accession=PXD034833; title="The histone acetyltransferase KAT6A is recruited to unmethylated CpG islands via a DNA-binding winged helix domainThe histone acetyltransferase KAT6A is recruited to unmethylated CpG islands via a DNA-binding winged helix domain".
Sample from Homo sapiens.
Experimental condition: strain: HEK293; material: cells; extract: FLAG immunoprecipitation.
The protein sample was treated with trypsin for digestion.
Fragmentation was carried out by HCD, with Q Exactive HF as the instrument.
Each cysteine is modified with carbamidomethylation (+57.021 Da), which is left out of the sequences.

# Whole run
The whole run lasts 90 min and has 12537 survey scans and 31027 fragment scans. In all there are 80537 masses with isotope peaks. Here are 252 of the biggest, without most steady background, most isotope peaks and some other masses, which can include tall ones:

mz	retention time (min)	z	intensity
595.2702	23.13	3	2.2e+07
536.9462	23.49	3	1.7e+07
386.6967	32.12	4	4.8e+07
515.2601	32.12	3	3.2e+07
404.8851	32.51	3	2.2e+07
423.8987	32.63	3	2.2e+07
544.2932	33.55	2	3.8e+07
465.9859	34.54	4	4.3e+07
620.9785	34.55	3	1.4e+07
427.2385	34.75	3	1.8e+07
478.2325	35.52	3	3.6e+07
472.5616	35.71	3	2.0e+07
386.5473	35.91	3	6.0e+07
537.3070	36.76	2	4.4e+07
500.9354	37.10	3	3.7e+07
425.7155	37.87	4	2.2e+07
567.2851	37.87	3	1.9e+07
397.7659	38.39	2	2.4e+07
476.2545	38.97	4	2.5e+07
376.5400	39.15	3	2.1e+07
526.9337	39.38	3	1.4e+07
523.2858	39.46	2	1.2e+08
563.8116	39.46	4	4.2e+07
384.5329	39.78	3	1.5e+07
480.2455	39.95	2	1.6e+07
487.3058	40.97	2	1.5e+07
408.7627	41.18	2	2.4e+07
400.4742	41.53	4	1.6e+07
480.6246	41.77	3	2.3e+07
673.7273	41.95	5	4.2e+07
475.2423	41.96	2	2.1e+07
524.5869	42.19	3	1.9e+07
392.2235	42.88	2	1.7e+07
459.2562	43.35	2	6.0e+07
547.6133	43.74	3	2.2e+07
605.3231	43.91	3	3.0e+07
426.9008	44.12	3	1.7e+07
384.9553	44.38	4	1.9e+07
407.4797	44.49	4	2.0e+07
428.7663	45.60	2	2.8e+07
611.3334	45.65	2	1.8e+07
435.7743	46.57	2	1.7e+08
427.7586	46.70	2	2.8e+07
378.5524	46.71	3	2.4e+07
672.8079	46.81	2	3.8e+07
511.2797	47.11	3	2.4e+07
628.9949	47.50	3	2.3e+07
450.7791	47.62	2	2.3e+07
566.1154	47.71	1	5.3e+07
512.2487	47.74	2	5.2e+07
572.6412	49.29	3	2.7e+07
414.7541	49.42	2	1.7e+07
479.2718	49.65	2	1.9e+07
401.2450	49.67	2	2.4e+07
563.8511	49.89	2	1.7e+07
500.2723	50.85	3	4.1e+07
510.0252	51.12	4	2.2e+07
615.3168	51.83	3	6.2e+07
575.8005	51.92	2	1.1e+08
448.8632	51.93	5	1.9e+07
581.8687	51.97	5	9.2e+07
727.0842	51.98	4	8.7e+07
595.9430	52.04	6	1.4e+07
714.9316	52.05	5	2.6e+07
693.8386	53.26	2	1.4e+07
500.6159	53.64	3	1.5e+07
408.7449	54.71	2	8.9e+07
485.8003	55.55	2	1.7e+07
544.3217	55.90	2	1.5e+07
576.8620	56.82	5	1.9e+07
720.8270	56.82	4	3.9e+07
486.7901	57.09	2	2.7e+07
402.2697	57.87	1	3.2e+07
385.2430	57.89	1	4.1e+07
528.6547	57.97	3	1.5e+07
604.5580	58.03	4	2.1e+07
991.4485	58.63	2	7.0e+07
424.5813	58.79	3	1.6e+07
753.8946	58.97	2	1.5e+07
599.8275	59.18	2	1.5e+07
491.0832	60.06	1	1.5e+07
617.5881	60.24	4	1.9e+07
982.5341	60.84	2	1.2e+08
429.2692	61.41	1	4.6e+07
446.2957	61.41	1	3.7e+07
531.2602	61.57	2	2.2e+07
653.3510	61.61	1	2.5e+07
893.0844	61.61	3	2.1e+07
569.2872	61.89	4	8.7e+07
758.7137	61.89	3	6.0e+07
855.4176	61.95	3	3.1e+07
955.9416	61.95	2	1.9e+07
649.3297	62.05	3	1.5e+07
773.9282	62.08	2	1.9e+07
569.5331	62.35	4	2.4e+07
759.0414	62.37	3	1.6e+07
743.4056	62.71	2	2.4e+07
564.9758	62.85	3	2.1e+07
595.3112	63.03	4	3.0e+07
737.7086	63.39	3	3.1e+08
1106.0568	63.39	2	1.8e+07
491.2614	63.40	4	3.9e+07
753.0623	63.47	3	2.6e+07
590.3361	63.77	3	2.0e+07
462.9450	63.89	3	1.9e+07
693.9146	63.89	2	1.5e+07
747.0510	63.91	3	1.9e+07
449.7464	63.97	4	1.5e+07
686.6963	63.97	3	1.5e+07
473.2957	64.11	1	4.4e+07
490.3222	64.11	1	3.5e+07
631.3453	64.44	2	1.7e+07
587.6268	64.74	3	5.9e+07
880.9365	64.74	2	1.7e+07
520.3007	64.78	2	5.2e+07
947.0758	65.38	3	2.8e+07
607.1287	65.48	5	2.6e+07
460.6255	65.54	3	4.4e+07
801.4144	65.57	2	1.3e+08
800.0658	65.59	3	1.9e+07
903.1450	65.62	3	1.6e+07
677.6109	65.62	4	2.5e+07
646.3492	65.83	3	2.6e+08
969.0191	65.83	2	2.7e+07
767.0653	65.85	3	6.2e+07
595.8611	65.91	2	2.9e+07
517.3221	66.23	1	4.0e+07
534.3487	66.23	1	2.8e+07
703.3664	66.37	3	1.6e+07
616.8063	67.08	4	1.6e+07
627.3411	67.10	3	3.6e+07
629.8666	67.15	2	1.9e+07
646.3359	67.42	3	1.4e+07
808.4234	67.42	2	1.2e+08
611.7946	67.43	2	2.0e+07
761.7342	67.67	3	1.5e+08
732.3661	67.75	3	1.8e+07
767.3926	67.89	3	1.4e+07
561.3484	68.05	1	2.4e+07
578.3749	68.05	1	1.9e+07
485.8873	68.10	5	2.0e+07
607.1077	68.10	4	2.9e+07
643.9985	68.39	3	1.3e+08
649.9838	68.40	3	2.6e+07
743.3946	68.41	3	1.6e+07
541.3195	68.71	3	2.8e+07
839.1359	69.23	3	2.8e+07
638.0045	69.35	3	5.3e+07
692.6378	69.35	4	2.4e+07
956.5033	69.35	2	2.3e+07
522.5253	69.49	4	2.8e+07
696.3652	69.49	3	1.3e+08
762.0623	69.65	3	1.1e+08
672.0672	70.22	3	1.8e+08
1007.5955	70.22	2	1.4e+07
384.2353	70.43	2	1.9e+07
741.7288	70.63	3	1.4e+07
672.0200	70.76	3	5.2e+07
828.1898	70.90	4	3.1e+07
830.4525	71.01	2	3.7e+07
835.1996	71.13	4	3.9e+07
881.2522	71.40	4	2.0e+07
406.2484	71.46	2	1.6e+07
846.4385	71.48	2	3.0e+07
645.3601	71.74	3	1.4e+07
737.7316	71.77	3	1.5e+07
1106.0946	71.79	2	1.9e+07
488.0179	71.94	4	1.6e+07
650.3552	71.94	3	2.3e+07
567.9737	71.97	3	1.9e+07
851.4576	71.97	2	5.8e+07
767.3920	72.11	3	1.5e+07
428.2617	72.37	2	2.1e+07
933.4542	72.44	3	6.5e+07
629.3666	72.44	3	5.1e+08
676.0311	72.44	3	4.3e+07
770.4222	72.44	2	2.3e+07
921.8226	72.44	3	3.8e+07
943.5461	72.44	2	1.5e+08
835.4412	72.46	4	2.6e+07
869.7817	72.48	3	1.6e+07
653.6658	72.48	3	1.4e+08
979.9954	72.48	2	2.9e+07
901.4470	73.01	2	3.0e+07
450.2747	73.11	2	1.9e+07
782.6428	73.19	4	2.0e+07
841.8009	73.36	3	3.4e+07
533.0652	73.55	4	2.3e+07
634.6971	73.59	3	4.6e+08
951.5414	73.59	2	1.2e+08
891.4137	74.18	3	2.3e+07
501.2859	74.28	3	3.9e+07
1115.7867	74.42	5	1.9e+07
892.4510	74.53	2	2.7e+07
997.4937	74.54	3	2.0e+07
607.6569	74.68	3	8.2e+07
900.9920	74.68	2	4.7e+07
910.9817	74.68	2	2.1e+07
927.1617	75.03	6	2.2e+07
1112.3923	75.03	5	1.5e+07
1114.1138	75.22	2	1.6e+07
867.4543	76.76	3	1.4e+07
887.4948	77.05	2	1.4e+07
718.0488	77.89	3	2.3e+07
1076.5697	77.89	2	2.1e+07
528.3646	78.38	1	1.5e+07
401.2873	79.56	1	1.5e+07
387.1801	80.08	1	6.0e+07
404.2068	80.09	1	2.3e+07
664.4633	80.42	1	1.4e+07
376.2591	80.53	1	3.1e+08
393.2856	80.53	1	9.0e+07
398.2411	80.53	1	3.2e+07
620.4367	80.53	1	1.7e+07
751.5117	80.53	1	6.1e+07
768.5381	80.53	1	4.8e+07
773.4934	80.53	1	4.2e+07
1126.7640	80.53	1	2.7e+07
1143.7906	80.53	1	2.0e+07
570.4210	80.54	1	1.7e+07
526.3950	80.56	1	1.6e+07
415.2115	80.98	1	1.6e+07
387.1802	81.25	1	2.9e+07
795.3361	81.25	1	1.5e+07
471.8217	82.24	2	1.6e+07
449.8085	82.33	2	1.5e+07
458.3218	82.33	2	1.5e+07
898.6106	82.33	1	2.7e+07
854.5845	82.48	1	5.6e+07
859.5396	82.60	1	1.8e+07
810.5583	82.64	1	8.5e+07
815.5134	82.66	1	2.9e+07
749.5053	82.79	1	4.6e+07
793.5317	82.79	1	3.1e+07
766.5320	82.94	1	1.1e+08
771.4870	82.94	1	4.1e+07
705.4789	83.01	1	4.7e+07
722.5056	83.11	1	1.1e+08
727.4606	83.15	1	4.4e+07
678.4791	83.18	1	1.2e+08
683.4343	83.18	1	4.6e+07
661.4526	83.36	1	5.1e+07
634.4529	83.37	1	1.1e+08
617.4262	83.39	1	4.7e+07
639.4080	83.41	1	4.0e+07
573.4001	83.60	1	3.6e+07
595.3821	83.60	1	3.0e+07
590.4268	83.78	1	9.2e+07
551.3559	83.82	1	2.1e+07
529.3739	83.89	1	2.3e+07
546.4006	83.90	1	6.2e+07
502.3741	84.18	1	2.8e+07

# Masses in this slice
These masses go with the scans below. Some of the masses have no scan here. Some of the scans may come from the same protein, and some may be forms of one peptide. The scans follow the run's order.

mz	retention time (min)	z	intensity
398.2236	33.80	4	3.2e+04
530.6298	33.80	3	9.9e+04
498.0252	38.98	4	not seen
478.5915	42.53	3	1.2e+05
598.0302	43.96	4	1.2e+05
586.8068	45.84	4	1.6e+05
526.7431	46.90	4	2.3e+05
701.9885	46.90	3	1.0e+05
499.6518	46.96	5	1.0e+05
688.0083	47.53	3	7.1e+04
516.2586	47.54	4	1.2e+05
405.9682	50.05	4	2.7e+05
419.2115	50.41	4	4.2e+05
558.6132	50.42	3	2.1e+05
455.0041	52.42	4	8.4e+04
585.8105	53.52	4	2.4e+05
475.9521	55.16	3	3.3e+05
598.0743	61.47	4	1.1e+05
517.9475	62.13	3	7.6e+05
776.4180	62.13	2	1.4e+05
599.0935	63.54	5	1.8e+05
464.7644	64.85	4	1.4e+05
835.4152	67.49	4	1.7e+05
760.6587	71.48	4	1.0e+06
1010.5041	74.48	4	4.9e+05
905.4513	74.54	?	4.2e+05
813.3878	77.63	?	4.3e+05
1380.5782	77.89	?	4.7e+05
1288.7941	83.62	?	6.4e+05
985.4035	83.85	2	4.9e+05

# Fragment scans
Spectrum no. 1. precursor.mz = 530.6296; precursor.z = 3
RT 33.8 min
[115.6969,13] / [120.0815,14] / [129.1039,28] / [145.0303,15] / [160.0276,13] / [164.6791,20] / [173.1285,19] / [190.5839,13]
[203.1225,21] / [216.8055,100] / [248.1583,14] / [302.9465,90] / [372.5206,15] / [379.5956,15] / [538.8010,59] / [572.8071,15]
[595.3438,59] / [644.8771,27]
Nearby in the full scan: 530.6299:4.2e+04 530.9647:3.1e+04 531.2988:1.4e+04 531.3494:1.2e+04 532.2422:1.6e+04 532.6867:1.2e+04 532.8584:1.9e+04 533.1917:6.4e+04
Best candidate: EATVISEQKVKETK - probable, 90%
Protein: Serum response factor-binding protein 1 (SRFBP1, Q8NEF9)
Fragment matches:
[115.6969,13] "?" / [120.0815,14] "?" / [129.1039,28] "y(1)-H2O+" / [145.0303,15] "?" / [160.0276,13] "?" / [164.6791,20] "?" / [173.1285,19] "?" / [190.5839,13] "?"
[203.1225,21] "?" / [216.8055,100] "?" / [248.1583,14] "y(2)+" / [302.9465,90] "?" / [372.5206,15] "?" / [379.5956,15] "?" / [538.8010,59] "y(9)++" / [572.8071,15] "?"
[595.3438,59] "y(10)++" / [644.8771,27] "y(11)++"

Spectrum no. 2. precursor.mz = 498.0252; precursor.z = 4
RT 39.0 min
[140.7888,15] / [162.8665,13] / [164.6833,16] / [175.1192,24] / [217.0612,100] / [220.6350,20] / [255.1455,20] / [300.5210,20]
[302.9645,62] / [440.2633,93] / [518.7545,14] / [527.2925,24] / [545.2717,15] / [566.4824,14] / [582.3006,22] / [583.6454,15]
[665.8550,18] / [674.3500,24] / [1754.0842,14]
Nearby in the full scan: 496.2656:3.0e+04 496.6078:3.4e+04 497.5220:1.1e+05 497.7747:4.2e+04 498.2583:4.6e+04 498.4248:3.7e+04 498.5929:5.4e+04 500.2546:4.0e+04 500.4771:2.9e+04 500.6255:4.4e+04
Best candidate: GKLGGPKETPPNGNLSPAPR isolated at M+2 - uncertain, 60%; alternatively none of these - uncertain, 40%
Protein: Protein PRRC2A (PRRC2A, P48634), if the peptide is right
Fragment matches:
[140.7888,15] "?" / [162.8665,13] "?" / [164.6833,16] "?" / [175.1192,24] "y(1)+" / [217.0612,100] "?" / [220.6350,20] "y(4)++" / [255.1455,20] "y(2)-NH3+" / [300.5210,20] "?"
[302.9645,62] "?" / [440.2633,93] "y(4)+" / [518.7545,14] "?" / [527.2925,24] "y(5)+" / [545.2717,15] "?" / [566.4824,14] "?" / [582.3006,22] "?" / [583.6454,15] "?"
[665.8550,18] "?" / [674.3500,24] "b(14)++" / [1754.0842,14] "?"

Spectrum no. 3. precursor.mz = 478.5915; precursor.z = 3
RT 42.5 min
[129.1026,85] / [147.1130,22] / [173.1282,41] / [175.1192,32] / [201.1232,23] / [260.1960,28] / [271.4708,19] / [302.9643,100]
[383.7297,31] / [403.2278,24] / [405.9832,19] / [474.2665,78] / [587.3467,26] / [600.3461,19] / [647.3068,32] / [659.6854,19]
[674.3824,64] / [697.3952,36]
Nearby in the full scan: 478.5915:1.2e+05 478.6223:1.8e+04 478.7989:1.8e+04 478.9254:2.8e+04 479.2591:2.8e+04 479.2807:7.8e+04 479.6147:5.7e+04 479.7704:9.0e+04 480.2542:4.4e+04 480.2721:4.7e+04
Best candidate: KQSSSEISLAVER - secure, 99%
Protein: Protein PRRC2A (PRRC2A, P48634)
Fragment matches:
[129.1026,85] "?" / [147.1130,22] "?" / [173.1282,41] "?" / [175.1192,32] "y(1)+" / [201.1232,23] "?" / [260.1960,28] "?" / [271.4708,19] "?" / [302.9643,100] "?"
[383.7297,31] "?" / [403.2278,24] "y(3)+" / [405.9832,19] "?" / [474.2665,78] "y(4)+" / [587.3467,26] "y(5)+" / [600.3461,19] "?" / [647.3068,32] "b(6)+" / [659.6854,19] "?"
[674.3824,64] "y(6)+" / [697.3952,36] "?"

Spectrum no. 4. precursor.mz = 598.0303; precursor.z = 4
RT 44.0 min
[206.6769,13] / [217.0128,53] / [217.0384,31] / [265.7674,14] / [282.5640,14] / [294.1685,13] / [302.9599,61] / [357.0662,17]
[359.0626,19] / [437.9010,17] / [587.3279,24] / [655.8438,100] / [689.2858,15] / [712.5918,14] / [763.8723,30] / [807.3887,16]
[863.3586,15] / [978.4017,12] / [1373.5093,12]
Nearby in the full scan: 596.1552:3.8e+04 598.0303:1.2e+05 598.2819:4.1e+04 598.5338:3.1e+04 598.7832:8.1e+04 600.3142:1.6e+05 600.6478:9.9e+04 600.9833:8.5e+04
Best candidate: ERSDSGGSSSEPFDRHAPAMLR - uncertain, 60%; alternatively none of these - uncertain, 40%
Protein: Protein PRRC2A (PRRC2A, P48634), if the peptide is right
Fragment matches:
[206.6769,13] "?" / [217.0128,53] "?" / [217.0384,31] "?" / [265.7674,14] "?" / [282.5640,14] "?" / [294.1685,13] "y(5)++" / [302.9599,61] "?" / [357.0662,17] "?"
[359.0626,19] "?" / [437.9010,17] "?" / [587.3279,24] "y(5)+" / [655.8438,100] "y(11)++" / [689.2858,15] "b(7)+" / [712.5918,14] "?" / [763.8723,30] "y(13)++" / [807.3887,16] "y(14)++"
[863.3586,15] "b(9)+" / [978.4017,12] "?" / [1373.5093,12] "?"

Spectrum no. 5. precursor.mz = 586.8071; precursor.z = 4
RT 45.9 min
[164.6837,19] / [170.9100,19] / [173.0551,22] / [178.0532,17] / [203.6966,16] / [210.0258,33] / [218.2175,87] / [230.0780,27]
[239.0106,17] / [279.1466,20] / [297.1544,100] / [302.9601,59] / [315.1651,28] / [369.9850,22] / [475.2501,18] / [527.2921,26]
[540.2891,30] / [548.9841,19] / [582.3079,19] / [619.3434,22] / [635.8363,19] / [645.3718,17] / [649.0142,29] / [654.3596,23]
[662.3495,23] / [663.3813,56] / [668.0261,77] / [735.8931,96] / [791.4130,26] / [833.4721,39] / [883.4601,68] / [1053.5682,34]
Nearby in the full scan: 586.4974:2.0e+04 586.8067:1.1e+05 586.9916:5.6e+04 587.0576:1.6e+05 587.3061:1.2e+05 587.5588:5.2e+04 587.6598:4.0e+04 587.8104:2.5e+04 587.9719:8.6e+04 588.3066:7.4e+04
Best candidate: GDGIGPTRQPPSQGLGYPKYQK - probable, 90%
Protein: Protein PRRC2A (PRRC2A, P48634)
Fragment matches:
[164.6837,19] "?" / [170.9100,19] "?" / [173.0551,22] "b(2)+" / [178.0532,17] "?" / [203.6966,16] "?" / [210.0258,33] "?" / [218.2175,87] "?" / [230.0780,27] "b(3)+"
[239.0106,17] "?" / [279.1466,20] "?" / [297.1544,100] "?" / [302.9601,59] "?" / [315.1651,28] "?" / [369.9850,22] "?" / [475.2501,18] "?" / [527.2921,26] "y(9)++"
[540.2891,30] "?" / [548.9841,19] "?" / [582.3079,19] "precursor-H2O++++" / [619.3434,22] "?" / [635.8363,19] "?" / [645.3718,17] "?" / [649.0142,29] "y(17)+++" / [654.3596,23] "?"
[662.3495,23] "?" / [663.3813,56] "y(5)+" / [668.0261,77] "y(18)+++" / [735.8931,96] "?" / [791.4130,26] "?" / [833.4721,39] "?" / [883.4601,68] "y(7)+" / [1053.5682,34] "y(9)+"

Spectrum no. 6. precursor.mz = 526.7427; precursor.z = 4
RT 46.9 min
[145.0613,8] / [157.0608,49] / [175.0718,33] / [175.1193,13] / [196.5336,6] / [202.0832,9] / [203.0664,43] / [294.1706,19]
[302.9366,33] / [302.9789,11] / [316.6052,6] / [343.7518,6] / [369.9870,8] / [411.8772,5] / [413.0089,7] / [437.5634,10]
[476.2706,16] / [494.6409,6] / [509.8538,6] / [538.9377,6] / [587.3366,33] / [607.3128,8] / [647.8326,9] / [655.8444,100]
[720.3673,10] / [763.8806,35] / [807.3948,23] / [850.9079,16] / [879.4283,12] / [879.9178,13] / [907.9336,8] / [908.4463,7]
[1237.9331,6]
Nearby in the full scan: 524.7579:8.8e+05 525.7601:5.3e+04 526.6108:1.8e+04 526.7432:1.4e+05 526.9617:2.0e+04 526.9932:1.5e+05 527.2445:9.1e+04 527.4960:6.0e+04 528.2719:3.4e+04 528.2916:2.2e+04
Best candidate: SDSGGSSSEPFDRHAPAMLR - secure, 99%
Protein: Protein PRRC2A (PRRC2A, P48634)
Fragment matches:
[145.0613,8] "internal SG" / [157.0608,49] "?" / [175.0718,33] "a(2)+" / [175.1193,13] "y(1)+" / [196.5336,6] "?" / [202.0832,9] "internal SGG" / [203.0664,43] "b(2)+" / [294.1706,19] "y(5)++"
[302.9366,33] "?" / [302.9789,11] "?" / [316.6052,6] "?" / [343.7518,6] "?" / [369.9870,8] "?" / [411.8772,5] "?" / [413.0089,7] "?" / [437.5634,10] "y(11)+++"
[476.2706,16] "y(8)++" / [494.6409,6] "?" / [509.8538,6] "?" / [538.9377,6] "?" / [587.3366,33] "y(5)+" / [607.3128,8] "y(10)++" / [647.8326,9] "?" / [655.8444,100] "y(11)++"
[720.3673,10] "y(12)++" / [763.8806,35] "y(13)++" / [807.3948,23] "y(14)++" / [850.9079,16] "y(15)++" / [879.4283,12] "y(16)++" / [879.9178,13] "?" / [907.9336,8] "y(17)++" / [908.4463,7] "?"
[1237.9331,6] "?"

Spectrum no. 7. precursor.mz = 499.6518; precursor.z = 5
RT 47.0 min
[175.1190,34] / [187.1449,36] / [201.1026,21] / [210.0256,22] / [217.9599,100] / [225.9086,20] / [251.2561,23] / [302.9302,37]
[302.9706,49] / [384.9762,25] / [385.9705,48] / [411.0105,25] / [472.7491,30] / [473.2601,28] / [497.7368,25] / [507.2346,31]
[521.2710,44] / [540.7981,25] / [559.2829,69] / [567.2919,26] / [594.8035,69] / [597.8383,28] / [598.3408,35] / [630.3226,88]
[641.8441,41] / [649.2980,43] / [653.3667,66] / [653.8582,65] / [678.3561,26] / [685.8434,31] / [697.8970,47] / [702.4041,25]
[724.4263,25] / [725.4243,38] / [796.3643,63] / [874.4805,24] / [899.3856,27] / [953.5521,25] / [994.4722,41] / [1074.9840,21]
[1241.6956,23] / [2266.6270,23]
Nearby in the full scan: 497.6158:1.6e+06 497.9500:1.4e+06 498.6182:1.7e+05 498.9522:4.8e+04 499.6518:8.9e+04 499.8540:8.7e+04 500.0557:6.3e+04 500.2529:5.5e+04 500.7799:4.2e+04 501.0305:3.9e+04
Best candidate: FSREEFPTLQAAGDQDKAAKER - probable, 90%
Protein: Protein PRRC2A (PRRC2A, P48634)
Fragment matches:
[175.1190,34] "y(1)+" / [187.1449,36] "?" / [201.1026,21] "?" / [210.0256,22] "?" / [217.9599,100] "?" / [225.9086,20] "?" / [251.2561,23] "?" / [302.9302,37] "?"
[302.9706,49] "?" / [384.9762,25] "?" / [385.9705,48] "?" / [411.0105,25] "?" / [472.7491,30] "?" / [473.2601,28] "y(8)++" / [497.7368,25] "b(8)++" / [507.2346,31] "?"
[521.2710,44] "?" / [540.7981,25] "?" / [559.2829,69] "y(10)++" / [567.2919,26] "?" / [594.8035,69] "y(11)++" / [597.8383,28] "?" / [598.3408,35] "?" / [630.3226,88] "y(12)++"
[641.8441,41] "?" / [649.2980,43] "b(5)+" / [653.3667,66] "?" / [653.8582,65] "?" / [678.3561,26] "?" / [685.8434,31] "y(13)-NH3++" / [697.8970,47] "?" / [702.4041,25] "?"
[724.4263,25] "?" / [725.4243,38] "?" / [796.3643,63] "b(6)+" / [874.4805,24] "?" / [899.3856,27] "?" / [953.5521,25] "?" / [994.4722,41] "b(8)+" / [1074.9840,21] "?"
[1241.6956,23] "?" / [2266.6270,23] "?"

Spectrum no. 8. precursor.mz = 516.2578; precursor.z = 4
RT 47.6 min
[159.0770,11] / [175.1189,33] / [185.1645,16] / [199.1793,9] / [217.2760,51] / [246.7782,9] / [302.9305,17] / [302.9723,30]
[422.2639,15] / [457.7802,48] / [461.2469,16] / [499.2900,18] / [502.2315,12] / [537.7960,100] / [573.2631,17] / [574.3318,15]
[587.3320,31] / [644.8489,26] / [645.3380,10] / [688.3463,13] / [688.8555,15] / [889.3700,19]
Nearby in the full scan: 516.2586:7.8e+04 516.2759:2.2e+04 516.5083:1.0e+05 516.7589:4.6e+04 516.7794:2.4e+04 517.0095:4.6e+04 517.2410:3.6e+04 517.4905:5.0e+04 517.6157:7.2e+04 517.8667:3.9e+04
Best candidate: KGDSNANSDVCAAALRGLSR - probable, 90%
Protein: Proline-, glutamic acid- and leucine-rich protein 1 (PELP1, Q8IZL8)
Fragment matches:
[159.0770,11] "?" / [175.1189,33] "y(1)+" / [185.1645,16] "?" / [199.1793,9] "?" / [217.2760,51] "?" / [246.7782,9] "?" / [302.9305,17] "?" / [302.9723,30] "?"
[422.2639,15] "y(8)++" / [457.7802,48] "y(9)++" / [461.2469,16] "?" / [499.2900,18] "?" / [502.2315,12] "b(5)+" / [537.7960,100] "y(10)++" / [573.2631,17] "b(6)+" / [574.3318,15] "?"
[587.3320,31] "y(11)++" / [644.8489,26] "y(12)++" / [645.3380,10] "?" / [688.3463,13] "?" / [688.8555,15] "?" / [889.3700,19] "b(9)+"

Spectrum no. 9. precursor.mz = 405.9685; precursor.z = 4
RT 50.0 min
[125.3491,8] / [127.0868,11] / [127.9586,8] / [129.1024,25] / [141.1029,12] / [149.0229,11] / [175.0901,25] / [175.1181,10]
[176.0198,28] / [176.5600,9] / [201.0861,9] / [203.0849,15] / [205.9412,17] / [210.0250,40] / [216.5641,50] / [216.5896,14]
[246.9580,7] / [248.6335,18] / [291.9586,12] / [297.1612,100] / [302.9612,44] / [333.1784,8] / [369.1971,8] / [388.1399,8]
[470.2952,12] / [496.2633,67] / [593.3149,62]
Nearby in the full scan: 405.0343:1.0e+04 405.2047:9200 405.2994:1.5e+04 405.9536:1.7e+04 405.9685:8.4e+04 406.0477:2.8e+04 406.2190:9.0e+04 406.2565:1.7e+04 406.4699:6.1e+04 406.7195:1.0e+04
Best candidate: LKLDVGEAMAPPSHR - probable, 90%
Protein: Proline-, glutamic acid- and leucine-rich protein 1 (PELP1, Q8IZL8)
Fragment matches:
[125.3491,8] "?" / [127.0868,11] "?" / [127.9586,8] "?" / [129.1024,25] "?" / [141.1029,12] "?" / [149.0229,11] "?" / [175.0901,25] "internal AM-CO" / [175.1181,10] "y(1)+"
[176.0198,28] "?" / [176.5600,9] "?" / [201.0861,9] "internal EA" / [203.0849,15] "internal AM" / [205.9412,17] "?" / [210.0250,40] "?" / [216.5641,50] "?" / [216.5896,14] "?"
[246.9580,7] "?" / [248.6335,18] "y(4)++" / [291.9586,12] "?" / [297.1612,100] "y(5)++" / [302.9612,44] "?" / [333.1784,8] "?" / [369.1971,8] "?" / [388.1399,8] "?"
[470.2952,12] "b(4)+" / [496.2633,67] "y(4)+" / [593.3149,62] "y(5)+"

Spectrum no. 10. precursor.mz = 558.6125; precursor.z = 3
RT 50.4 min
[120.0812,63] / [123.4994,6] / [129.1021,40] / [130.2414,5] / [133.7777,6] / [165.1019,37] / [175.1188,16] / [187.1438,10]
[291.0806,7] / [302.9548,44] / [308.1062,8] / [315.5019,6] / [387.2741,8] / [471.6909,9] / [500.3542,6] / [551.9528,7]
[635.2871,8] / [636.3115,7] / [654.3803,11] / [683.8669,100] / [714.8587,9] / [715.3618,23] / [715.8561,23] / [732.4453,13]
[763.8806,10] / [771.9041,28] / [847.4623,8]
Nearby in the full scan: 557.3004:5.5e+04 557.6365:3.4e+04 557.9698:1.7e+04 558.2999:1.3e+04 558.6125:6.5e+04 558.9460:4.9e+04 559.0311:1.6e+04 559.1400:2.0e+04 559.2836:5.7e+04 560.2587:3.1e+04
Best candidate: FCPRHEDMTLLVR - secure, 99%
Protein: TGF-beta-activated kinase 1 and MAP3K7-binding protein 1 (TAB1, Q15750)
Fragment matches:
[120.0812,63] "imm(F)" / [123.4994,6] "?" / [129.1021,40] "?" / [130.2414,5] "?" / [133.7777,6] "?" / [165.1019,37] "?" / [175.1188,16] "y(1)+" / [187.1438,10] "?"
[291.0806,7] "?" / [302.9548,44] "?" / [308.1062,8] "b(2)+" / [315.5019,6] "?" / [387.2741,8] "y(3)+" / [471.6909,9] "?" / [500.3542,6] "y(4)+" / [551.9528,7] "?"
[635.2871,8] "internal PRHED" / [636.3115,7] "?" / [654.3803,11] "?" / [683.8669,100] "y(11)++" / [714.8587,9] "?" / [715.3618,23] "?" / [715.8561,23] "?" / [732.4453,13] "y(6)+"
[763.8806,10] "y(12)++" / [771.9041,28] "?" / [847.4623,8] "y(7)+"

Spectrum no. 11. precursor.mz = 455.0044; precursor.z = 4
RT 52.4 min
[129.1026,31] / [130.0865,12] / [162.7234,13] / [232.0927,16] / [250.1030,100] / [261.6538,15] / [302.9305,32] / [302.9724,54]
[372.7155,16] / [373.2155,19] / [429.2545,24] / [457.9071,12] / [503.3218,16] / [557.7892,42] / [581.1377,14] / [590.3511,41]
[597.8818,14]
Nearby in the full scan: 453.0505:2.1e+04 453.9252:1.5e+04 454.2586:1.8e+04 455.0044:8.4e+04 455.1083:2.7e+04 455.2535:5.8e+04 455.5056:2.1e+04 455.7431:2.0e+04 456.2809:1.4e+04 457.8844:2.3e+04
Best candidate: MRKENIINDLSDKLK - uncertain, 60%; alternatively none of these - uncertain, 40%
Protein: RB1-inducible coiled-coil protein 1 (RB1CC1, Q8TDY2), if the peptide is right
Fragment matches:
[129.1026,31] "y(1)-H2O+" / [130.0865,12] "y(1)-NH3+" / [162.7234,13] "?" / [232.0927,16] "?" / [250.1030,100] "?" / [261.6538,15] "?" / [302.9305,32] "?" / [302.9724,54] "?"
[372.7155,16] "?" / [373.2155,19] "?" / [429.2545,24] "?" / [457.9071,12] "?" / [503.3218,16] "y(4)+" / [557.7892,42] "b(9)++" / [581.1377,14] "?" / [590.3511,41] "y(5)+"
[597.8818,14] "?"

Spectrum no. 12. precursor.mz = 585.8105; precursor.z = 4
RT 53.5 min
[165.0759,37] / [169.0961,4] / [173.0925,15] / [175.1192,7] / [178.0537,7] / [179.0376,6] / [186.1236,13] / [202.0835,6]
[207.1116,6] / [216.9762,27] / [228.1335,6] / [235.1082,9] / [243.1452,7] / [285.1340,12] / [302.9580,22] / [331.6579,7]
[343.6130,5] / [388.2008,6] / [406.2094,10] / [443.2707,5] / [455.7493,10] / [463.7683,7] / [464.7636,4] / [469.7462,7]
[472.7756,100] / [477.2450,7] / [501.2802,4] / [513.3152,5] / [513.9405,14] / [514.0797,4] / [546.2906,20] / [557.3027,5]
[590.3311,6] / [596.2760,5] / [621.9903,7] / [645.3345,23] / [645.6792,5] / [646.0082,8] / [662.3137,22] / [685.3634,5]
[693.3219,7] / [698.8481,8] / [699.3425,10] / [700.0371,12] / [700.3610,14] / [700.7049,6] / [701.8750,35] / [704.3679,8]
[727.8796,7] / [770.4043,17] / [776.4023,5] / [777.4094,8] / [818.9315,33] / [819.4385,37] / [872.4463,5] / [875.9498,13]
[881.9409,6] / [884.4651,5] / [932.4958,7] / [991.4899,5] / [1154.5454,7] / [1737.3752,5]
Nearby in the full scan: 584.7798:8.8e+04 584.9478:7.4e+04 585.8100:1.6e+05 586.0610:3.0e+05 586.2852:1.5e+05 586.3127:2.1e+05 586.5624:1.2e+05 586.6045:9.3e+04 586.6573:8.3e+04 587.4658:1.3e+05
Best candidate: GGKYAINPHLTEDQRFPQLR - secure, 99%
Protein: RNA-binding protein NOB1 (NOB1, Q9ULX3)
Fragment matches:
[165.0759,37] "?" / [169.0961,4] "?" / [173.0925,15] "?" / [175.1192,7] "y(1)+" / [178.0537,7] "?" / [179.0376,6] "?" / [186.1236,13] "internal GK" / [202.0835,6] "?"
[207.1116,6] "internal YA-CO" / [216.9762,27] "?" / [228.1335,6] "internal IN" / [235.1082,9] "internal YA" / [243.1452,7] "b(3)+" / [285.1340,12] "?" / [302.9580,22] "?" / [331.6579,7] "?"
[343.6130,5] "?" / [388.2008,6] "b(4)-H2O+" / [406.2094,10] "b(4)+" / [443.2707,5] "?" / [455.7493,10] "?" / [463.7683,7] "?" / [464.7636,4] "?" / [469.7462,7] "b(9)++"
[472.7756,100] "y(7)++" / [477.2450,7] "b(5)+" / [501.2802,4] "?" / [513.3152,5] "y(4)+" / [513.9405,14] "y(12)+++" / [514.0797,4] "?" / [546.2906,20] "y(13)+++" / [557.3027,5] "y(18)++++"
[590.3311,6] "b(6)+" / [596.2760,5] "?" / [621.9903,7] "?" / [645.3345,23] "y(10)++" / [645.6792,5] "y(16)+++" / [646.0082,8] "y(16)+++ isotope" / [662.3137,22] "?" / [685.3634,5] "?"
[693.3219,7] "internal PHLTED" / [698.8481,8] "b(13)++" / [699.3425,10] "?" / [700.0371,12] "y(17)+++" / [700.3610,14] "?" / [700.7049,6] "?" / [701.8750,35] "y(11)++" / [704.3679,8] "b(7)+"
[727.8796,7] "?" / [770.4043,17] "y(12)++" / [776.4023,5] "?" / [777.4094,8] "?" / [818.9315,33] "y(13)++" / [819.4385,37] "y(13)++ isotope" / [872.4463,5] "?" / [875.9498,13] "y(14)++"
[881.9409,6] "?" / [884.4651,5] "?" / [932.4958,7] "y(15)++" / [991.4899,5] "?" / [1154.5454,7] "?" / [1737.3752,5] "?"

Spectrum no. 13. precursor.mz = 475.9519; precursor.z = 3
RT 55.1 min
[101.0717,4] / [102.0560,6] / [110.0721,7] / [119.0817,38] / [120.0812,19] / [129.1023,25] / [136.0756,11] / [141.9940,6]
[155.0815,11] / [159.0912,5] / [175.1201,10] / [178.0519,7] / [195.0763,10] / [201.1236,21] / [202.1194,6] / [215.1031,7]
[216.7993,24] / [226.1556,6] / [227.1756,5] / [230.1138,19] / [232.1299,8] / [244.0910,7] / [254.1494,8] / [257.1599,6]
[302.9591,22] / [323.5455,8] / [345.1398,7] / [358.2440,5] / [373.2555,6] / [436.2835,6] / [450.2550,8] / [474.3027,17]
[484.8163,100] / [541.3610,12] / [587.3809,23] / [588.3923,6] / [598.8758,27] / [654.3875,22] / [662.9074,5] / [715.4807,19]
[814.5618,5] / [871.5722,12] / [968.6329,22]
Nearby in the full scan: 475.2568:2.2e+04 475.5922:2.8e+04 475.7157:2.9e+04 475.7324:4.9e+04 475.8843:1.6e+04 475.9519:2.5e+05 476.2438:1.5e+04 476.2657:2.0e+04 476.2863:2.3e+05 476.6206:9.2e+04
Best candidate: TQDLPGVKLTVVR - secure, 99%
Protein: Small ribosomal subunit protein uS12m (MRPS12, O15235)
Fragment matches:
[101.0717,4] "imm(Q)" / [102.0560,6] "?" / [110.0721,7] "?" / [119.0817,38] "?" / [120.0812,19] "?" / [129.1023,25] "?" / [136.0756,11] "?" / [141.9940,6] "?"
[155.0815,11] "internal PG" / [159.0912,5] "?" / [175.1201,10] "y(1)+" / [178.0519,7] "?" / [195.0763,10] "?" / [201.1236,21] "internal TV" / [202.1194,6] "a(2)+" / [215.1031,7] "?"
[216.7993,24] "?" / [226.1556,6] "?" / [227.1756,5] "?" / [230.1138,19] "b(2)+" / [232.1299,8] "?" / [244.0910,7] "internal QD" / [254.1494,8] "internal PGV" / [257.1599,6] "y(2)-NH3+"
[302.9591,22] "?" / [323.5455,8] "?" / [345.1398,7] "b(3)+" / [358.2440,5] "y(6)++" / [373.2555,6] "y(3)+" / [436.2835,6] "y(8)++" / [450.2550,8] "?" / [474.3027,17] "y(4)+"
[484.8163,100] "y(9)++" / [541.3610,12] "y(10)++" / [587.3809,23] "y(5)+" / [588.3923,6] "?" / [598.8758,27] "y(11)++" / [654.3875,22] "y(12)-NH3++" / [662.9074,5] "y(12)++" / [715.4807,19] "y(6)+"
[814.5618,5] "y(7)+" / [871.5722,12] "y(8)+" / [968.6329,22] "y(9)+"

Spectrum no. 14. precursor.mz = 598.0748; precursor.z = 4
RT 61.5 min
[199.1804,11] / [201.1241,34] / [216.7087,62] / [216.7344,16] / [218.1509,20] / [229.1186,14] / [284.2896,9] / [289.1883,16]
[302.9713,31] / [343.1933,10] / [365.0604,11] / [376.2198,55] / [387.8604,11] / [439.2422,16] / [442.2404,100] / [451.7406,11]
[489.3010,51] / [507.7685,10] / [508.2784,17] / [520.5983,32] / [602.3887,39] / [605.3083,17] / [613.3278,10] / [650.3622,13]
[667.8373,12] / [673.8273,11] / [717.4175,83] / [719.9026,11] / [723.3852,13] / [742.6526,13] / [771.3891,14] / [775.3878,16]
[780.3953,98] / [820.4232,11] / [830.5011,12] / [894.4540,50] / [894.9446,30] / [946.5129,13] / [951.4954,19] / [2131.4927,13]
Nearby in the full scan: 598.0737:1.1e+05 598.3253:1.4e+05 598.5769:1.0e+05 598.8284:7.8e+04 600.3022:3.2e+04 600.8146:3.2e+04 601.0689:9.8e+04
Best candidate: RIGDYKVKYGYTDIDLLSAAK - probable, 90%
Protein: TGF-beta-activated kinase 1 and MAP3K7-binding protein 1 (TAB1, Q15750)
Fragment matches:
[199.1804,11] "?" / [201.1241,34] "y(2)-NH3+" / [216.7087,62] "?" / [216.7344,16] "?" / [218.1509,20] "y(2)+" / [229.1186,14] "internal DI" / [284.2896,9] "?" / [289.1883,16] "y(3)+"
[302.9713,31] "?" / [343.1933,10] "?" / [365.0604,11] "?" / [376.2198,55] "y(4)+" / [387.8604,11] "?" / [439.2422,16] "?" / [442.2404,100] "b(4)+" / [451.7406,11] "?"
[489.3010,51] "y(5)+" / [507.7685,10] "?" / [508.2784,17] "?" / [520.5983,32] "b(13)+++" / [602.3887,39] "y(6)+" / [605.3083,17] "b(5)+" / [613.3278,10] "?" / [650.3622,13] "?"
[667.8373,12] "?" / [673.8273,11] "?" / [717.4175,83] "y(7)+" / [719.9026,11] "?" / [723.3852,13] "?" / [742.6526,13] "?" / [771.3891,14] "b(13)-H2O++" / [775.3878,16] "?"
[780.3953,98] "b(13)++" / [820.4232,11] "y(15)-NH3++" / [830.5011,12] "y(8)+" / [894.4540,50] "b(15)++" / [894.9446,30] "?" / [946.5129,13] "?" / [951.4954,19] "?" / [2131.4927,13] "?"

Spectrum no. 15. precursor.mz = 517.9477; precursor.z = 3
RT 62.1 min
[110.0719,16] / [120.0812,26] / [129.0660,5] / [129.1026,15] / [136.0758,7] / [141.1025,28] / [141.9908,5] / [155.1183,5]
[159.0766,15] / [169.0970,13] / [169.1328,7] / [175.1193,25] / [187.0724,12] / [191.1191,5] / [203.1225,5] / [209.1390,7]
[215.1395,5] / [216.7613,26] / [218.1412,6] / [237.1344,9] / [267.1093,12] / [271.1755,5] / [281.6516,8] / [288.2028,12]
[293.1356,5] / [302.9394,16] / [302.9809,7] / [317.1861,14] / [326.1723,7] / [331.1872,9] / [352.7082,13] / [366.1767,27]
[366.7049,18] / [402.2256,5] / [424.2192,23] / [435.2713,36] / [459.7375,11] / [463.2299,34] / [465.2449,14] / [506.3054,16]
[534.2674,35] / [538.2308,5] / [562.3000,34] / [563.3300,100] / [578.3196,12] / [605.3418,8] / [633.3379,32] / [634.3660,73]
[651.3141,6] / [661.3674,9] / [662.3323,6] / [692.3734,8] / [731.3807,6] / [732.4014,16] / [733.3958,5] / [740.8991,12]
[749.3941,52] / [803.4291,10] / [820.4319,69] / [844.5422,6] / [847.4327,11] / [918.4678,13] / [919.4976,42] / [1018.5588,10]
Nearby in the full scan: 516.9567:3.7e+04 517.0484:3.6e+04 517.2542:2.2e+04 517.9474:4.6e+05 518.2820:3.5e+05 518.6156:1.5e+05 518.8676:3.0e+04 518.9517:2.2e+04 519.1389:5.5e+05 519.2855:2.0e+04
Best candidate: APVEHVVADAGAFLR - secure, 99%
Protein: RNA-binding protein NOB1 (NOB1, Q9ULX3)
Fragment matches:
[110.0719,16] "imm(H)" / [120.0812,26] "imm(F)" / [129.0660,5] "internal AG" / [129.1026,15] "?" / [136.0758,7] "?" / [141.1025,28] "a(2)+" / [141.9908,5] "?" / [155.1183,5] "?"
[159.0766,15] "internal AD-CO" / [169.0970,13] "b(2)+" / [169.1328,7] "?" / [175.1193,25] "y(1)+" / [187.0724,12] "internal AD" / [191.1191,5] "?" / [203.1225,5] "?" / [209.1390,7] "internal HV-CO"
[215.1395,5] "?" / [216.7613,26] "?" / [218.1412,6] "y(3)++" / [237.1344,9] "internal HV" / [267.1093,12] "internal EH" / [271.1755,5] "y(2)-NH3+" / [281.6516,8] "?" / [288.2028,12] "y(2)+"
[293.1356,5] "?" / [302.9394,16] "?" / [302.9809,7] "?" / [317.1861,14] "?" / [326.1723,7] "internal PVE" / [331.1872,9] "?" / [352.7082,13] "?" / [366.1767,27] "internal VEH"
[366.7049,18] "b(7)++" / [402.2256,5] "b(8)++" / [424.2192,23] "?" / [435.2713,36] "y(3)+" / [459.7375,11] "b(9)++" / [463.2299,34] "internal PVEH" / [465.2449,14] "internal VEHV" / [506.3054,16] "y(4)+"
[534.2674,35] "b(5)+" / [538.2308,5] "?" / [562.3000,34] "internal PVEHV" / [563.3300,100] "y(5)+" / [578.3196,12] "y(11)++" / [605.3418,8] "a(6)+" / [633.3379,32] "b(6)+" / [634.3660,73] "y(6)+"
[651.3141,6] "?" / [661.3674,9] "internal PVEHVV" / [662.3323,6] "?" / [692.3734,8] "y(13)++" / [731.3807,6] "y(7)-H2O+" / [732.4014,16] "b(7)+" / [733.3958,5] "?" / [740.8991,12] "y(14)++"
[749.3941,52] "y(7)+" / [803.4291,10] "?" / [820.4319,69] "y(8)+" / [844.5422,6] "?" / [847.4327,11] "?" / [918.4678,13] "b(9)+" / [919.4976,42] "y(9)+" / [1018.5588,10] "y(10)+"

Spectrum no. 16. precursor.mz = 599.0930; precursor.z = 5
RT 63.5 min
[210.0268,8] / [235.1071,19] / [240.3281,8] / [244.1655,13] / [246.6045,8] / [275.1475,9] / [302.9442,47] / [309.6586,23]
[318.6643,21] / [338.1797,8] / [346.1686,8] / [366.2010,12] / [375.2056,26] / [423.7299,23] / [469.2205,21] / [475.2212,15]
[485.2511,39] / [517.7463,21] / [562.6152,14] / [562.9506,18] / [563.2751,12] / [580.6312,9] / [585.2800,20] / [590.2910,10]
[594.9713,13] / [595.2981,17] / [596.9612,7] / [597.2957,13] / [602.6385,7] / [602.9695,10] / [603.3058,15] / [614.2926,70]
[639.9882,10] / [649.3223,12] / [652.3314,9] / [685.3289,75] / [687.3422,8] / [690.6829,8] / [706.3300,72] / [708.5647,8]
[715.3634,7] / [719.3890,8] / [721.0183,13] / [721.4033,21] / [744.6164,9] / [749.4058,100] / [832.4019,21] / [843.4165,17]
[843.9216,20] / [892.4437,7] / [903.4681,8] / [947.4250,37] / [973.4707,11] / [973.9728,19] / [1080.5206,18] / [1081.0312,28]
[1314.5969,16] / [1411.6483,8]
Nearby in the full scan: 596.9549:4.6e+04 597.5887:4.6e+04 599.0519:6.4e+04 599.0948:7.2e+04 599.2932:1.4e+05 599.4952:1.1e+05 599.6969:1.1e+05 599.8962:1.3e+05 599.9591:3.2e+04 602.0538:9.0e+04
Best candidate: SRPAHSLPPGEDGRVEPYVDFAEFYR - secure, 99%
Protein: TGF-beta-activated kinase 1 and MAP3K7-binding protein 1 (TAB1, Q15750)
Fragment matches:
[210.0268,8] "?" / [235.1071,19] "?" / [240.3281,8] "?" / [244.1655,13] "?" / [246.6045,8] "?" / [275.1475,9] "b(5)++" / [302.9442,47] "?" / [309.6586,23] "b(6)-H2O++"
[318.6643,21] "b(6)++" / [338.1797,8] "y(2)+" / [346.1686,8] "?" / [366.2010,12] "b(7)-H2O++" / [375.2056,26] "b(7)++" / [423.7299,23] "b(8)++" / [469.2205,21] "?" / [475.2212,15] "internal PYVD"
[485.2511,39] "y(3)+" / [517.7463,21] "?" / [562.6152,14] "b(16)+++" / [562.9506,18] "b(16)+++ isotope" / [563.2751,12] "?" / [580.6312,9] "?" / [585.2800,20] "?" / [590.2910,10] "?"
[594.9713,13] "b(17)+++" / [595.2981,17] "?" / [596.9612,7] "?" / [597.2957,13] "?" / [602.6385,7] "?" / [602.9695,10] "?" / [603.3058,15] "?" / [614.2926,70] "y(4)+"
[639.9882,10] "?" / [649.3223,12] "b(18)+++" / [652.3314,9] "?" / [685.3289,75] "y(5)+" / [687.3422,8] "?" / [690.6829,8] "?" / [706.3300,72] "?" / [708.5647,8] "?"
[715.3634,7] "?" / [719.3890,8] "?" / [721.0183,13] "?" / [721.4033,21] "?" / [744.6164,9] "?" / [749.4058,100] "b(7)+" / [832.4019,21] "y(6)+" / [843.4165,17] "b(16)++"
[843.9216,20] "b(16)++ isotope" / [892.4437,7] "?" / [903.4681,8] "?" / [947.4250,37] "y(7)+" / [973.4707,11] "b(18)++" / [973.9728,19] "b(18)++ isotope" / [1080.5206,18] "b(20)++" / [1081.0312,28] "b(20)++ isotope"
[1314.5969,16] "?" / [1411.6483,8] "?"

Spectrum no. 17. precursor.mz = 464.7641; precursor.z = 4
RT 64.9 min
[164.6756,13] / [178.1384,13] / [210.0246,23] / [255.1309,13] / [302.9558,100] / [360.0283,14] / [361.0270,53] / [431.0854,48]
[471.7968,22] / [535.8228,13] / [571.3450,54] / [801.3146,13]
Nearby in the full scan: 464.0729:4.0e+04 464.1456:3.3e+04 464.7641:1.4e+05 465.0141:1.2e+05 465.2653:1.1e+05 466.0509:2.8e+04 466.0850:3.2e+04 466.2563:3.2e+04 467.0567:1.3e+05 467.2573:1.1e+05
Best candidate: QTSLDAVAQAVVDRVKR - uncertain, 60%; alternatively none of these - uncertain, 40%
Protein: TGF-beta-activated kinase 1 and MAP3K7-binding protein 1 (TAB1, Q15750), if the peptide is right
Fragment matches:
[164.6756,13] "?" / [178.1384,13] "?" / [210.0246,23] "?" / [255.1309,13] "?" / [302.9558,100] "?" / [360.0283,14] "?" / [361.0270,53] "?" / [431.0854,48] "?"
[471.7968,22] "y(8)++" / [535.8228,13] "y(9)++" / [571.3450,54] "y(10)++" / [801.3146,13] "?"

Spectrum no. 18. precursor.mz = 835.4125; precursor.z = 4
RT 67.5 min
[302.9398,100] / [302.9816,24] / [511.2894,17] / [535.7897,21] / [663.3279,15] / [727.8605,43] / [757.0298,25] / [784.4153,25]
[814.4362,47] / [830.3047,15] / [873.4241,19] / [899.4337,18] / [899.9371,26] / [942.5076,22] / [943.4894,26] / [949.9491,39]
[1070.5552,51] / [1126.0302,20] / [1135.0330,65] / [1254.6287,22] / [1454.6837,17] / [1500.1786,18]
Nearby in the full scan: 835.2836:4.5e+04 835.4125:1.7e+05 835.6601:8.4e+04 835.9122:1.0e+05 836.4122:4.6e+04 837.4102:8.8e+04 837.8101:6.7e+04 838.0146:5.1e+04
Best candidate: RSLLQSEQQPSWTDDLPLCHLSGVGSASNR - probable, 90%
Protein: TGF-beta-activated kinase 1 and MAP3K7-binding protein 1 (TAB1, Q15750)
Fragment matches:
[302.9398,100] "?" / [302.9816,24] "?" / [511.2894,17] "?" / [535.7897,21] "b(9)++" / [663.3279,15] "?" / [727.8605,43] "y(14)++" / [757.0298,25] "y(21)+++" / [784.4153,25] "y(15)++"
[814.4362,47] "b(7)+" / [830.3047,15] "?" / [873.4241,19] "?" / [899.4337,18] "y(17)++" / [899.9371,26] "y(17)++ isotope" / [942.5076,22] "b(8)+" / [943.4894,26] "?" / [949.9491,39] "y(18)++"
[1070.5552,51] "b(9)+" / [1126.0302,20] "y(21)-H2O++" / [1135.0330,65] "y(21)++" / [1254.6287,22] "b(11)+" / [1454.6837,17] "?" / [1500.1786,18] "?"

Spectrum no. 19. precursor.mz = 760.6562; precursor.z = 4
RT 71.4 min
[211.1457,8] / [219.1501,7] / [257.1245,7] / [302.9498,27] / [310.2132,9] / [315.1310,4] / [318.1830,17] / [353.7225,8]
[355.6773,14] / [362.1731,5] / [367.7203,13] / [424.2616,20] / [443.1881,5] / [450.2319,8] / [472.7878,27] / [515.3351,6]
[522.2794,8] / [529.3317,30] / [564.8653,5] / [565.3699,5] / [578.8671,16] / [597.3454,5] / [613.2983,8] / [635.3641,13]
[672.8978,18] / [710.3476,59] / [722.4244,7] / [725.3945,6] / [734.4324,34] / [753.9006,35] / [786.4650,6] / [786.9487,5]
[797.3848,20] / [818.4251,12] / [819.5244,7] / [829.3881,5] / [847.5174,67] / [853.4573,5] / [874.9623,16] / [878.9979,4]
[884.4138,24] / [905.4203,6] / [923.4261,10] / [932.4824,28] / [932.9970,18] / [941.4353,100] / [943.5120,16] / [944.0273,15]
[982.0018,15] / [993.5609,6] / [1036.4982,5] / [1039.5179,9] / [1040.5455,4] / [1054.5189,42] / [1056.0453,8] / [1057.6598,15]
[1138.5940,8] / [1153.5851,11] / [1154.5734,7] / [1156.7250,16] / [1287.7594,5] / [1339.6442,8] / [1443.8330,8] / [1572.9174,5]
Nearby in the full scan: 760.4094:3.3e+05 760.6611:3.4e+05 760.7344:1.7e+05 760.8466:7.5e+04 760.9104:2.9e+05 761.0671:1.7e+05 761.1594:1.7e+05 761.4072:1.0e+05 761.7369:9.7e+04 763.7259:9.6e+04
Best candidate: RLHDLVLPLVMGVQQGEVLGSSPYTSSR isolated at M+1 - favoured, 80%; alternatively RLHDLVLPLVMGVQ[Deamidated]QGEVLGSSPYTSSR - outside chance, 5%; alternatively none of these - outside chance, 15%
Protein: Proline-, glutamic acid- and leucine-rich protein 1 (PELP1, Q8IZL8)
Fragment matches (best match):
[211.1457,8] "internal LP" / [219.1501,7] "?" / [257.1245,7] "internal QQ" / [302.9498,27] "?" / [310.2132,9] "internal VLP" / [315.1310,4] "internal QGE" / [318.1830,17] "b(5)++" / [353.7225,8] "?"
[355.6773,14] "y(6)++" / [362.1731,5] "internal PYT" / [367.7203,13] "b(6)++" / [424.2616,20] "b(7)++" / [443.1881,5] "internal QQGE" / [450.2319,8] "y(4)+" / [472.7878,27] "b(8)++" / [515.3351,6] "?"
[522.2794,8] "b(4)+" / [529.3317,30] "b(9)++" / [564.8653,5] "?" / [565.3699,5] "?" / [578.8671,16] "b(10)++" / [597.3454,5] "internal PLVMGV" / [613.2983,8] "y(5)+" / [635.3641,13] "b(5)+"
[672.8978,18] "b(12)++" / [710.3476,59] "y(6)+" / [722.4244,7] "b(13)++" / [725.3945,6] "?" / [734.4324,34] "b(6)+" / [753.9006,35] "?" / [786.4650,6] "b(14)++" / [786.9487,5] "?"
[797.3848,20] "y(7)+" / [818.4251,12] "?" / [819.5244,7] "a(7)+" / [829.3881,5] "?" / [847.5174,67] "b(7)+" / [853.4573,5] "?" / [874.9623,16] "?" / [878.9979,4] "b(16)++"
[884.4138,24] "y(8)+" / [905.4203,6] "?" / [923.4261,10] "y(9)-H2O+" / [932.4824,28] "?" / [932.9970,18] "?" / [941.4353,100] "y(9)+" / [943.5120,16] "b(17)++" / [944.0273,15] "?"
[982.0018,15] "?" / [993.5609,6] "?" / [1036.4982,5] "y(10)-H2O+" / [1039.5179,9] "y(20)-NH3++" / [1040.5455,4] "?" / [1054.5189,42] "y(10)+" / [1056.0453,8] "?" / [1057.6598,15] "b(9)+"
[1138.5940,8] "?" / [1153.5851,11] "y(11)+" / [1154.5734,7] "?" / [1156.7250,16] "b(10)+" / [1287.7594,5] "b(11)+" / [1339.6442,8] "y(13)+" / [1443.8330,8] "?" / [1572.9174,5] "?"

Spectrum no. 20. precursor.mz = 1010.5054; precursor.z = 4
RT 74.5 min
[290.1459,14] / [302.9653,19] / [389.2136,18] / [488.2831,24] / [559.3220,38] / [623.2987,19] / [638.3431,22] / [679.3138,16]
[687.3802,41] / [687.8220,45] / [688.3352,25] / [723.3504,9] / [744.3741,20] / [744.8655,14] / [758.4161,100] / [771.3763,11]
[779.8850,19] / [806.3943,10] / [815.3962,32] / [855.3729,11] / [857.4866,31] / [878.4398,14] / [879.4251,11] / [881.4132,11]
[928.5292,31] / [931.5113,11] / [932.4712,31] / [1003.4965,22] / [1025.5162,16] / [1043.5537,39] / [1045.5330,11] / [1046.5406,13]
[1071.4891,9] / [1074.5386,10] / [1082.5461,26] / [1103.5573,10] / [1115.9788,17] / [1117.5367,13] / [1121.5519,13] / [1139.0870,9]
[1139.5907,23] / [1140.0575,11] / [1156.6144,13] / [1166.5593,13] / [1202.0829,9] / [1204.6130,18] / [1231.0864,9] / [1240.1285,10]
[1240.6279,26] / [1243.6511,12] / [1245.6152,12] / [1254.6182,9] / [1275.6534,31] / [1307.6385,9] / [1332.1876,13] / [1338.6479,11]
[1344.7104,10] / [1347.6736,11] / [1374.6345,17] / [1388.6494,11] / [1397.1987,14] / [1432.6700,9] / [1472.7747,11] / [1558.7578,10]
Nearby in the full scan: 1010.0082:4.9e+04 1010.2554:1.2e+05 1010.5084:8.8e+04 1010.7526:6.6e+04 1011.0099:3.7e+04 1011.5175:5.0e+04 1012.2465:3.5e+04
Best candidate: ALEAAHGPGQANQEIAAMIDTEFAKQTSLDAVAQAVVDR isolated at M+2 - secure, 99%
Protein: TGF-beta-activated kinase 1 and MAP3K7-binding protein 1 (TAB1, Q15750)
Fragment matches:
[290.1459,14] "y(2)+" / [302.9653,19] "?" / [389.2136,18] "y(3)+" / [488.2831,24] "y(4)+" / [559.3220,38] "y(5)+" / [623.2987,19] "b(13)++" / [638.3431,22] "?" / [679.3138,16] "b(14)-NH3++"
[687.3802,41] "y(6)+" / [687.8220,45] "b(14)++" / [688.3352,25] "?" / [723.3504,9] "?" / [744.3741,20] "b(15)++" / [744.8655,14] "?" / [758.4161,100] "y(7)+" / [771.3763,11] "b(16)-NH3++"
[779.8850,19] "b(16)++" / [806.3943,10] "b(17)-H2O++" / [815.3962,32] "b(17)++" / [855.3729,11] "?" / [857.4866,31] "y(8)+" / [878.4398,14] "?" / [879.4251,11] "?" / [881.4132,11] "?"
[928.5292,31] "y(9)+" / [931.5113,11] "?" / [932.4712,31] "b(10)+" / [1003.4965,22] "b(11)+" / [1025.5162,16] "?" / [1043.5537,39] "y(10)+" / [1045.5330,11] "?" / [1046.5406,13] "?"
[1071.4891,9] "?" / [1074.5386,10] "?" / [1082.5461,26] "y(20)++" / [1103.5573,10] "?" / [1115.9788,17] "?" / [1117.5367,13] "b(12)+" / [1121.5519,13] "?" / [1139.0870,9] "y(21)++"
[1139.5907,23] "y(11)-NH3+" / [1140.0575,11] "?" / [1156.6144,13] "y(11)+" / [1166.5593,13] "?" / [1202.0829,9] "?" / [1204.6130,18] "y(22)++" / [1231.0864,9] "?" / [1240.1285,10] "y(23)++"
[1240.6279,26] "y(23)++ isotope" / [1243.6511,12] "y(12)+" / [1245.6152,12] "b(13)+" / [1254.6182,9] "?" / [1275.6534,31] "y(24)++" / [1307.6385,9] "?" / [1332.1876,13] "y(25)++" / [1338.6479,11] "b(26)-NH3++"
[1344.7104,10] "y(13)+" / [1347.6736,11] "?" / [1374.6345,17] "b(14)+" / [1388.6494,11] "?" / [1397.1987,14] "?" / [1432.6700,9] "b(28)-NH3++" / [1472.7747,11] "y(14)+" / [1558.7578,10] "b(16)+"

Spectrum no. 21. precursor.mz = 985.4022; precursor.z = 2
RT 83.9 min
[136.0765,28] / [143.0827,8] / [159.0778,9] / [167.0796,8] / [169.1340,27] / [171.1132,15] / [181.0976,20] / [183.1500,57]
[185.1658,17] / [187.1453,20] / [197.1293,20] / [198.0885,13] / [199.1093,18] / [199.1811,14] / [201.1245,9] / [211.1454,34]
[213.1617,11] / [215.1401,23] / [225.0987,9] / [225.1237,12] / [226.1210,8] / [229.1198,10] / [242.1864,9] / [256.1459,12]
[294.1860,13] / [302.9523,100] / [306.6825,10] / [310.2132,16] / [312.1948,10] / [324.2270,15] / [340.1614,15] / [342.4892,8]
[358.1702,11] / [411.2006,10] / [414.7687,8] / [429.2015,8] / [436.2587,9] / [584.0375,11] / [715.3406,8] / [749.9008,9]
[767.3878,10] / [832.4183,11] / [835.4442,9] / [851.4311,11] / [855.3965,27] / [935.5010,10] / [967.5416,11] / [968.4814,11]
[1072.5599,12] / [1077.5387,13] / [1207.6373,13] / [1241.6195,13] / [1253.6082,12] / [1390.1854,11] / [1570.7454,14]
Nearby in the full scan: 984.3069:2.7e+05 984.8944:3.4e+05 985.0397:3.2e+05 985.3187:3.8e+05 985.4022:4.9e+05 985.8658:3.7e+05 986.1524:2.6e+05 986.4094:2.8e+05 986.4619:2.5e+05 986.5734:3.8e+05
Best candidate: no reliable match

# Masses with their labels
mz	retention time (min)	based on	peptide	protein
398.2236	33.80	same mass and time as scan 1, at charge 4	EATVISEQKVKETK	SRFBP1
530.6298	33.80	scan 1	EATVISEQKVKETK	SRFBP1
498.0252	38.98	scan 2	GKLGGPKETPPNGNLSPAPR isolated at M+2 (uncertain)	PRRC2A, if the peptide is right
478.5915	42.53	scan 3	KQSSSEISLAVER	PRRC2A
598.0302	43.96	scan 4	ERSDSGGSSSEPFDRHAPAMLR (uncertain)	PRRC2A, if the peptide is right
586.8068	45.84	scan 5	GDGIGPTRQPPSQGLGYPKYQK	PRRC2A
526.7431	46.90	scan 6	SDSGGSSSEPFDRHAPAMLR	PRRC2A
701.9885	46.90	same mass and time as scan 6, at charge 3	SDSGGSSSEPFDRHAPAMLR	PRRC2A
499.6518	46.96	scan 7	FSREEFPTLQAAGDQDKAAKER	PRRC2A
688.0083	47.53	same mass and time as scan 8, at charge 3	KGDSNANSDVCAAALRGLSR	PELP1
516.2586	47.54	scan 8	KGDSNANSDVCAAALRGLSR	PELP1
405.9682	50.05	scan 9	LKLDVGEAMAPPSHR	PELP1
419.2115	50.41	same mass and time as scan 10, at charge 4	FCPRHEDMTLLVR	TAB1
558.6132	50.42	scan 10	FCPRHEDMTLLVR	TAB1
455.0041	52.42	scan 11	MRKENIINDLSDKLK (uncertain)	RB1CC1, if the peptide is right
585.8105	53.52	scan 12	GGKYAINPHLTEDQRFPQLR	NOB1
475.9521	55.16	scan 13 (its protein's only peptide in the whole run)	TQDLPGVKLTVVR	MRPS12 (rests on one peptide)
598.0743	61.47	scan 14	RIGDYKVKYGYTDIDLLSAAK	TAB1
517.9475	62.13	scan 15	APVEHVVADAGAFLR	NOB1
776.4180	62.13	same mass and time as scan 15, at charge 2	APVEHVVADAGAFLR	NOB1
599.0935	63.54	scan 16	SRPAHSLPPGEDGRVEPYVDFAEFYR	TAB1
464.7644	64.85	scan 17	QTSLDAVAQAVVDRVKR (uncertain)	TAB1, if the peptide is right
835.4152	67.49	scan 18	RSLLQSEQQPSWTDDLPLCHLSGVGSASNR	TAB1
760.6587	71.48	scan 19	RLHDLVLPLVMGVQQGEVLGSSPYTSSR isolated at M+1 (uncertain)	PELP1
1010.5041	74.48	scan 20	ALEAAHGPGQANQEIAAMIDTEFAKQTSLDAVAQAVVDR isolated at M+2	TAB1
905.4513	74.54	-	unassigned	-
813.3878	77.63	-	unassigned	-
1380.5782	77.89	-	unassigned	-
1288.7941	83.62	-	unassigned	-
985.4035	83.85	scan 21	unassigned	-

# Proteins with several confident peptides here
- Scans 3, 5, 6 and 7: 4 peptides of Protein PRRC2A (PRRC2A, P48634). These scans cover residues 165-186, 454-466, 620-641 and 759-778 of its 2157 residues. Scans 2 and 4 may belong here too.
- Scans 8, 9 and 19: 3 peptides of Proline-, glutamic acid- and leucine-rich protein 1 (PELP1, Q8IZL8). These scans cover residues 497-531 and 547-574 of its 1130 residues.
- Scans 10, 14, 16, 18 and 20: 5 peptides of TGF-beta-activated kinase 1 and MAP3K7-binding protein 1 (TAB1, Q15750). These scans cover residues 6-35, 242-262, 295-333, 351-363 and 464-489 of its 504 residues. Scan 17 may belong here too.
- Scans 12 and 15: 2 peptides of RNA-binding protein NOB1 (NOB1, Q9ULX3). These scans cover residues 2-16 and 331-350 of its 412 residues.